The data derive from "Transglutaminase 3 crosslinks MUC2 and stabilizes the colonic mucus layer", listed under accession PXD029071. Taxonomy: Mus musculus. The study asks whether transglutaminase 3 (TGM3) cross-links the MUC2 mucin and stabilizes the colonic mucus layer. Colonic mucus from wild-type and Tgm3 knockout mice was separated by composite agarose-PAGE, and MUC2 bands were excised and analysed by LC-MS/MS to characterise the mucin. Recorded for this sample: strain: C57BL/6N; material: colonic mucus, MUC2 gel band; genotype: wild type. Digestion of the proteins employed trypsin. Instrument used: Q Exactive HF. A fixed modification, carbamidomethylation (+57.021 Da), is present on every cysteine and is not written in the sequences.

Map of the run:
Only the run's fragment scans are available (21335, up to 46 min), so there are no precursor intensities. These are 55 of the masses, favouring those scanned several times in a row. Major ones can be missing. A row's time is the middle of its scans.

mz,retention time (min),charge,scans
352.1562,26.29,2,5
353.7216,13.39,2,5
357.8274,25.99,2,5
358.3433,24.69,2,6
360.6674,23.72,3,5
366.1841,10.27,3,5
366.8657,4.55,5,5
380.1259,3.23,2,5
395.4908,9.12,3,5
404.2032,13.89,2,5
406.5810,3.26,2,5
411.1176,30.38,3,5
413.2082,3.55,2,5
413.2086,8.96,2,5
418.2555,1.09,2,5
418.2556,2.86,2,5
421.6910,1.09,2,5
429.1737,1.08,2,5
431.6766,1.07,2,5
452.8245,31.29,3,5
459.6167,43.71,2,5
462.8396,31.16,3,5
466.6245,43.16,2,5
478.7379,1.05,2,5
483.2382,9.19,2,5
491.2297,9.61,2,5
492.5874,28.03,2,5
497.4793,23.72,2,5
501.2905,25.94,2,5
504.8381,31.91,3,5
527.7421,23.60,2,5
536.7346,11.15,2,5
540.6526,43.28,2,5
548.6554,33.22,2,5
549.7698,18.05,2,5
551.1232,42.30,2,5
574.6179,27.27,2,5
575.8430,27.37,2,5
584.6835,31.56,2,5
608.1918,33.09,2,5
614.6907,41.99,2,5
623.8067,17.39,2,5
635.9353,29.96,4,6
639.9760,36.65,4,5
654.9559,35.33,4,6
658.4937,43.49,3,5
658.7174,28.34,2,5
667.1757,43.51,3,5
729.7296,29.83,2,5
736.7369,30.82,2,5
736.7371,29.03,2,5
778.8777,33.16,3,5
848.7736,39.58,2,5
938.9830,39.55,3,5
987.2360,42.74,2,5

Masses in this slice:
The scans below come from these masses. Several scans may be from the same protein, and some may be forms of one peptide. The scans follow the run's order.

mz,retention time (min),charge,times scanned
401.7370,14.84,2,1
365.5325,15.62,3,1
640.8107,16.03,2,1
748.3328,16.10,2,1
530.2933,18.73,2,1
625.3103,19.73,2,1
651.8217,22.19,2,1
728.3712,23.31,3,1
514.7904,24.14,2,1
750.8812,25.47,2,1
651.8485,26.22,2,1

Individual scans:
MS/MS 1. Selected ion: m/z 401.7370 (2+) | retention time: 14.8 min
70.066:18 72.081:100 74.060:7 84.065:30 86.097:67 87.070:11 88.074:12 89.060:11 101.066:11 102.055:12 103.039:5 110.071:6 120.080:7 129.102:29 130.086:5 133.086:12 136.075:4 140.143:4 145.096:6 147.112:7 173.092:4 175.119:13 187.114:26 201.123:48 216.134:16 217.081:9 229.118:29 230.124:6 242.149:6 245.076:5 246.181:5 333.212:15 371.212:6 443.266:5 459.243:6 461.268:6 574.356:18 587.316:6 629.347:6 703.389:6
Matched peaks:
m/z 246.181: y2
m/z 333.212: y3
m/z 461.268: y4
m/z 574.356: y5
m/z 703.389: y6
m/z 229.118: b2
m/z 443.266: y4-H2O
m/z 201.123: a2
m/z 216.134: internal SK
m/z 242.149: internal LQ
m/z 72.081: imm. V
m/z 86.097: imm. L/I
m/z 102.055: imm. E
m/z 230.124: b2 isotope
Putative peptide: VELQSKV 0.98

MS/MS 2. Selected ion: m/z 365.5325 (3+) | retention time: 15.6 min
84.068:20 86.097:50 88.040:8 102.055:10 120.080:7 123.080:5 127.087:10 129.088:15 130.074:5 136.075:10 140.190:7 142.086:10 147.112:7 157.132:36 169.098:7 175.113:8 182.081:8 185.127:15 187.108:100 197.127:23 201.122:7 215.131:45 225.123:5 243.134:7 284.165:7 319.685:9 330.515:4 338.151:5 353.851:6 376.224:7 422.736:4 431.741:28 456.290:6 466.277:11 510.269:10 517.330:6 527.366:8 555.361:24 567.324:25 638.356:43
Matched peaks:
m/z 147.112: y1
m/z 466.277: y3
m/z 567.324: y4
m/z 284.165: y4 2+
m/z 638.356: y5
m/z 319.685: y5 2+
m/z 376.224: y6 2+
m/z 431.741: y7-H2O 2+
m/z 88.040: a1
m/z 187.108: a2
m/z 157.132: internal IA-CO
m/z 185.127: internal IA
m/z 225.123: internal EI-H2O
m/z 243.134: internal EI
m/z 86.097: imm. L/I
m/z 102.055: imm. E
m/z 136.075: imm. Y
Putative peptide: DVEIATYRK 0.95

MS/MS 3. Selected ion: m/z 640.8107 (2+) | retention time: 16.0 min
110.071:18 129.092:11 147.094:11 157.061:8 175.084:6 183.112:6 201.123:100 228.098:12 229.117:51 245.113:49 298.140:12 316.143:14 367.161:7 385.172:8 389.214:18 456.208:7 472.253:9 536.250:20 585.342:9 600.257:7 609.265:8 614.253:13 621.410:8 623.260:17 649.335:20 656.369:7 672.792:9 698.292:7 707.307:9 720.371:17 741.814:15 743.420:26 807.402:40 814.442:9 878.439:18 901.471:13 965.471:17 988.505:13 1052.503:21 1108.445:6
Matched peaks:
m/z 389.214: y4
m/z 536.250: y5
m/z 649.335: y6
m/z 720.371: y7
m/z 807.402: y8
m/z 878.439: y9
m/z 965.471: y10
m/z 1052.503: y11
m/z 229.117: b2
m/z 472.253: y5-CH4SO
m/z 656.369: y7-CH4SO
m/z 814.442: y9-CH4SO
m/z 901.471: y10-CH4SO
m/z 988.505: y11-CH4SO
m/z 298.140: b3-H2O
m/z 385.172: b4-H2O
m/z 456.208: b5-H2O
m/z 201.123: a2
Putative peptide: DLSSASAIM[+15.9949]GNAK 0.99

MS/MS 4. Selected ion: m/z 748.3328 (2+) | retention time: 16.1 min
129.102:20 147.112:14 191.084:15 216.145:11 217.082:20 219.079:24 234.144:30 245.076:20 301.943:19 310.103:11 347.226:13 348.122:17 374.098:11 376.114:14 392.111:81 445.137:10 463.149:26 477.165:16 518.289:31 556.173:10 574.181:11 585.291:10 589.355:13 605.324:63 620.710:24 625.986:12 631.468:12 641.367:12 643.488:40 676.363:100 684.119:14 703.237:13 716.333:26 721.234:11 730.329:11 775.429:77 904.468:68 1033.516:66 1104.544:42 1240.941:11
Matched peaks:
m/z 147.112: y1
m/z 234.144: y2
m/z 347.226: y3
m/z 518.289: y5
m/z 605.324: y6
m/z 676.363: y7
m/z 775.429: y8
m/z 904.468: y9
m/z 1033.516: y10
m/z 1104.544: y11
m/z 245.076: b2
m/z 392.111: b3
m/z 463.149: b4
m/z 721.234: b6
m/z 129.102: y1-H2O
m/z 374.098: b3-H2O
m/z 445.137: b4-H2O
m/z 574.181: b5-H2O
m/z 217.082: a2
m/z 716.333: precursor-CH4SO 2+
m/z 191.084: internal M[+15.9949]A-CO
m/z 219.079: internal M[+15.9949]A
m/z 348.122: internal EM[+15.9949]A
m/z 477.165: internal EM[+15.9949]AE
Putative peptide: DEM[+15.9949]AEEVASGNLSK 0.99

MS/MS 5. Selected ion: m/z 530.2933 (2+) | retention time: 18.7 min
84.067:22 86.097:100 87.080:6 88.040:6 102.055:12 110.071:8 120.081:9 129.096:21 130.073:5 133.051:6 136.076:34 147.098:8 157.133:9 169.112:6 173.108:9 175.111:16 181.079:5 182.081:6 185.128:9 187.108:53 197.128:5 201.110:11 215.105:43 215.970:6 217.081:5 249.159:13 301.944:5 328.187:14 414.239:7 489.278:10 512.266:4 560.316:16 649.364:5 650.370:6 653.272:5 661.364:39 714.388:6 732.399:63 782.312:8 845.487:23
Matched peaks:
m/z 489.278: y4
m/z 560.316: y5
m/z 661.364: y6
m/z 732.399: y7
m/z 845.487: y8
m/z 215.105: b2
m/z 328.187: b3
m/z 714.388: y7-H2O
m/z 414.239: y8-H2O 2+
m/z 88.040: a1
m/z 187.108: a2
m/z 157.133: internal IA-CO
m/z 185.128: internal IA
m/z 86.097: imm. L/I
Putative peptide: DVIATANLSR 0.99

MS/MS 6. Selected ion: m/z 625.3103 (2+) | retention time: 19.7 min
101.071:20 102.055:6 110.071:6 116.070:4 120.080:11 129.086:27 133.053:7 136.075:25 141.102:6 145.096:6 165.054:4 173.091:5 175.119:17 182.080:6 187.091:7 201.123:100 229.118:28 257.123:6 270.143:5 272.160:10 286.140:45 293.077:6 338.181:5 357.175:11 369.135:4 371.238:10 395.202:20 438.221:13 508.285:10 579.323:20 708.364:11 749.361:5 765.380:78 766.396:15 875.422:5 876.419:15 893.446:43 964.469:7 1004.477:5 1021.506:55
Matched peaks:
m/z 175.119: y1
m/z 338.181: y2
m/z 395.202: y3
m/z 508.285: y4
m/z 579.323: y5
m/z 708.364: y6
m/z 765.380: y7
m/z 893.446: y8
m/z 964.469: y9
m/z 1021.506: y10
m/z 229.118: b2
m/z 286.140: b3
m/z 357.175: b4
m/z 876.419: y8-NH3
m/z 438.221: y8-H2O 2+
m/z 1004.477: y10-NH3
m/z 201.123: a2
m/z 257.123: internal GAQ
m/z 101.071: imm. Q
m/z 102.055: imm. E
m/z 136.075: imm. Y
Putative peptide: DIGAQGEALGYR 0.99

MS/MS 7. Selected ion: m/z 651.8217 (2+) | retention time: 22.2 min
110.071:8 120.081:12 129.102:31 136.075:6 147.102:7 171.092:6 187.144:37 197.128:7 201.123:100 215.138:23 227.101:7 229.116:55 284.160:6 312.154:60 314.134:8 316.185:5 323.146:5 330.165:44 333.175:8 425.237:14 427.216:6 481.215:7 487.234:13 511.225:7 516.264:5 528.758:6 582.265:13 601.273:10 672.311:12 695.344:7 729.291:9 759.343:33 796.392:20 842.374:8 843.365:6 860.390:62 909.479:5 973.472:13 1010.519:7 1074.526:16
Matched peaks:
m/z 487.234: y4
m/z 601.273: y5
m/z 672.311: y6
m/z 759.343: y7
m/z 860.390: y8
m/z 973.472: y9
m/z 1074.526: y10
m/z 229.116: b2
m/z 330.165: b3
m/z 215.138: y2-CH4SO
m/z 695.344: y7-CH4SO
m/z 796.392: y8-CH4SO
m/z 842.374: y8-H2O
m/z 843.365: y8-NH3
m/z 909.479: y9-CH4SO
m/z 1010.519: y10-CH4SO
m/z 528.758: y10-H2O 2+
m/z 312.154: b3-H2O
m/z 425.237: b4-H2O
m/z 201.123: a2
m/z 316.185: internal TLT
m/z 323.146: internal ANH
m/z 110.071: imm. H
Putative peptide: DITLTSANHAM[+15.9949]I 0.99

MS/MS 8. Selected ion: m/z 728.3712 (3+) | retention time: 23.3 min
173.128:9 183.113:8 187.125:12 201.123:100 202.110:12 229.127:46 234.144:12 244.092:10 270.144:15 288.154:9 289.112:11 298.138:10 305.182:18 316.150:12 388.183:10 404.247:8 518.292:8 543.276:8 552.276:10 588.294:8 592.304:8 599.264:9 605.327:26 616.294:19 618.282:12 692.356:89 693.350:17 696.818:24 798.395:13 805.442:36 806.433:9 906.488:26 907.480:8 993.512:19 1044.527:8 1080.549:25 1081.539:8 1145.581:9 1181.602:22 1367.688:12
Matched peaks:
m/z 234.144: y2
m/z 305.182: y3
m/z 404.247: y4
m/z 518.292: y5
m/z 605.327: y6
m/z 692.356: y7
m/z 805.442: y8
m/z 906.488: y9
m/z 993.512: y10
m/z 1080.549: y11
m/z 1181.602: y12
m/z 1367.688: y14
m/z 316.150: b3
m/z 616.294: b6
m/z 588.294: y6-NH3
m/z 298.138: b3-H2O
m/z 599.264: b6-NH3
m/z 798.395: b8-H2O
m/z 201.123: a2
m/z 288.154: a3
m/z 289.112: internal SSN
m/z 388.183: internal SSNV
Putative peptide: DLSSNVTVSVTSSTISSNVASK 0.99

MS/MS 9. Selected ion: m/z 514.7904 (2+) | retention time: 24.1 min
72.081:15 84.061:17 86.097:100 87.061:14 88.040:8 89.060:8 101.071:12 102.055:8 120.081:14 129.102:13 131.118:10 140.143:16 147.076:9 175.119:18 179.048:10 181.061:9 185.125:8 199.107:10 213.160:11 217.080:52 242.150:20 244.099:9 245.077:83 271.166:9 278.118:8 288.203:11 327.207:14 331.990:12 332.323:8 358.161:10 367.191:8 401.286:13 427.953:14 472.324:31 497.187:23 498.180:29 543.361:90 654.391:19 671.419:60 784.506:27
Matched peaks:
m/z 175.119: y1
m/z 288.203: y2
m/z 401.286: y3
m/z 472.324: y4
m/z 543.361: y5
m/z 671.419: y6
m/z 784.506: y7
m/z 245.077: b2
m/z 358.161: b3
m/z 654.391: y6-NH3
m/z 88.040: a1
m/z 217.080: a2
m/z 242.150: internal LQ
m/z 86.097: imm. L/I
m/z 101.071: imm. Q
m/z 102.055: imm. E
Putative peptide: DELQAALLR 0.99

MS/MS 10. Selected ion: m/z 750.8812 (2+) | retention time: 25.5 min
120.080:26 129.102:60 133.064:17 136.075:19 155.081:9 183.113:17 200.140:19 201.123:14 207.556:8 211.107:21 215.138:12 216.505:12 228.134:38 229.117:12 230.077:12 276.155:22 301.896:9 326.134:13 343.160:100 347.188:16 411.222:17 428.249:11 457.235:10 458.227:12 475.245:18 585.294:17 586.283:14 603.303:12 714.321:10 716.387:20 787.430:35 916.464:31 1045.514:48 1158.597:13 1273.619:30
Matched peaks:
m/z 276.155: y2
m/z 347.188: y3
m/z 475.245: y4
m/z 603.303: y5
m/z 716.387: y6
m/z 787.430: y7
m/z 916.464: y8
m/z 1045.514: y9
m/z 1158.597: y10
m/z 1273.619: y11
m/z 228.134: b2
m/z 343.160: b3
m/z 585.294: b5
m/z 714.321: b6
m/z 457.235: y4-H2O
m/z 458.227: y4-NH3
m/z 586.283: y5-NH3
m/z 211.107: b2-NH3
m/z 326.134: b3-NH3
m/z 200.140: a2
m/z 201.123: internal DL-CO
m/z 229.117: internal DL
m/z 230.077: internal ND
Putative peptide: LNDLEEALQQAKE 0.99

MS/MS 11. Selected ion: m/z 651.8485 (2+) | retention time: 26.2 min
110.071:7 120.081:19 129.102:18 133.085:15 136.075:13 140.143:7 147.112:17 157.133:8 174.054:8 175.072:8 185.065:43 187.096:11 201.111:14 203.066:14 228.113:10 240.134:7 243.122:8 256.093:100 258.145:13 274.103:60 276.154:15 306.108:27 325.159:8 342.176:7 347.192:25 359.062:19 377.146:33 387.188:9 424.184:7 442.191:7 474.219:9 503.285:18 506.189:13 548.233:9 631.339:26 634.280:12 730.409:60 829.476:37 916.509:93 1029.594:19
Matched peaks:
m/z 147.112: y1
m/z 276.154: y2
m/z 503.285: y4
m/z 631.339: y5
m/z 730.409: y6
m/z 829.476: y7
m/z 916.509: y8
m/z 1029.594: y9
m/z 203.066: b2
m/z 274.103: b3
m/z 387.188: b4
m/z 474.219: b5
m/z 129.102: y1-H2O
m/z 258.145: y2-H2O
m/z 256.093: b3-H2O
m/z 175.072: a2
m/z 342.176: internal VQN
Putative peptide: DSALSVVQNLEK 0.99

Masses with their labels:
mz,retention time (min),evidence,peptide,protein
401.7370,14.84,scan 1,VELQSKV,"KRT2 of Homo sapiens (or a close relative), a contaminant"
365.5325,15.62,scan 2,DVEIATYRK,"KRT2 of Homo sapiens (or a close relative), a contaminant"
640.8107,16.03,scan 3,DLSSASAIM[+15.9949]GNAK,Hbb-bs
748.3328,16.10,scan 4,DEM[+15.9949]AEEVASGNLSK,Myh14
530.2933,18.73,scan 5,DVIATANLSR,Tln1 (or a close relative)
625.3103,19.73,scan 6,DIGAQGEALGYR,Ctnnb1
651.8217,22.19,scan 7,DITLTSANHAM[+15.9949]I,Lgals3
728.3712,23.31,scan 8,DLSSNVTVSVTSSTISSNVASK,"KRT2 of Homo sapiens (or a close relative), a contaminant"
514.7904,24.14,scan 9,DELQAALLR,Myh14
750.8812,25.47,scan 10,LNDLEEALQQAKE,"KRT2 of Homo sapiens (or a close relative), a contaminant"
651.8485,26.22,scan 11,DSALSVVQNLEK,Tln1

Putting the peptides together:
- Scans 1, 2, 8 and 10: 4 peptides of Keratin, type II cytoskeletal 2 epidermal (KRT2, P35908, Homo sapiens), a common contaminant. These scans cover residues 297-303, 442-454, 474-482 and 494-515 of its 639 residues. 1 of the peptides could also come from a close relative.
- Scans 4 and 9: 2 peptides of Myosin-14 (Myh14, Q6URW6). These scans cover residues 1111-1119 and 1732-1745 of its 2000 residues.
- Scans 5 and 11: 2 peptides of Talin-1 (Tln1, P26039). These scans cover residues 1051-1062 and 2200-2209 of its 2541 residues. 1 of the peptides could also come from a close relative.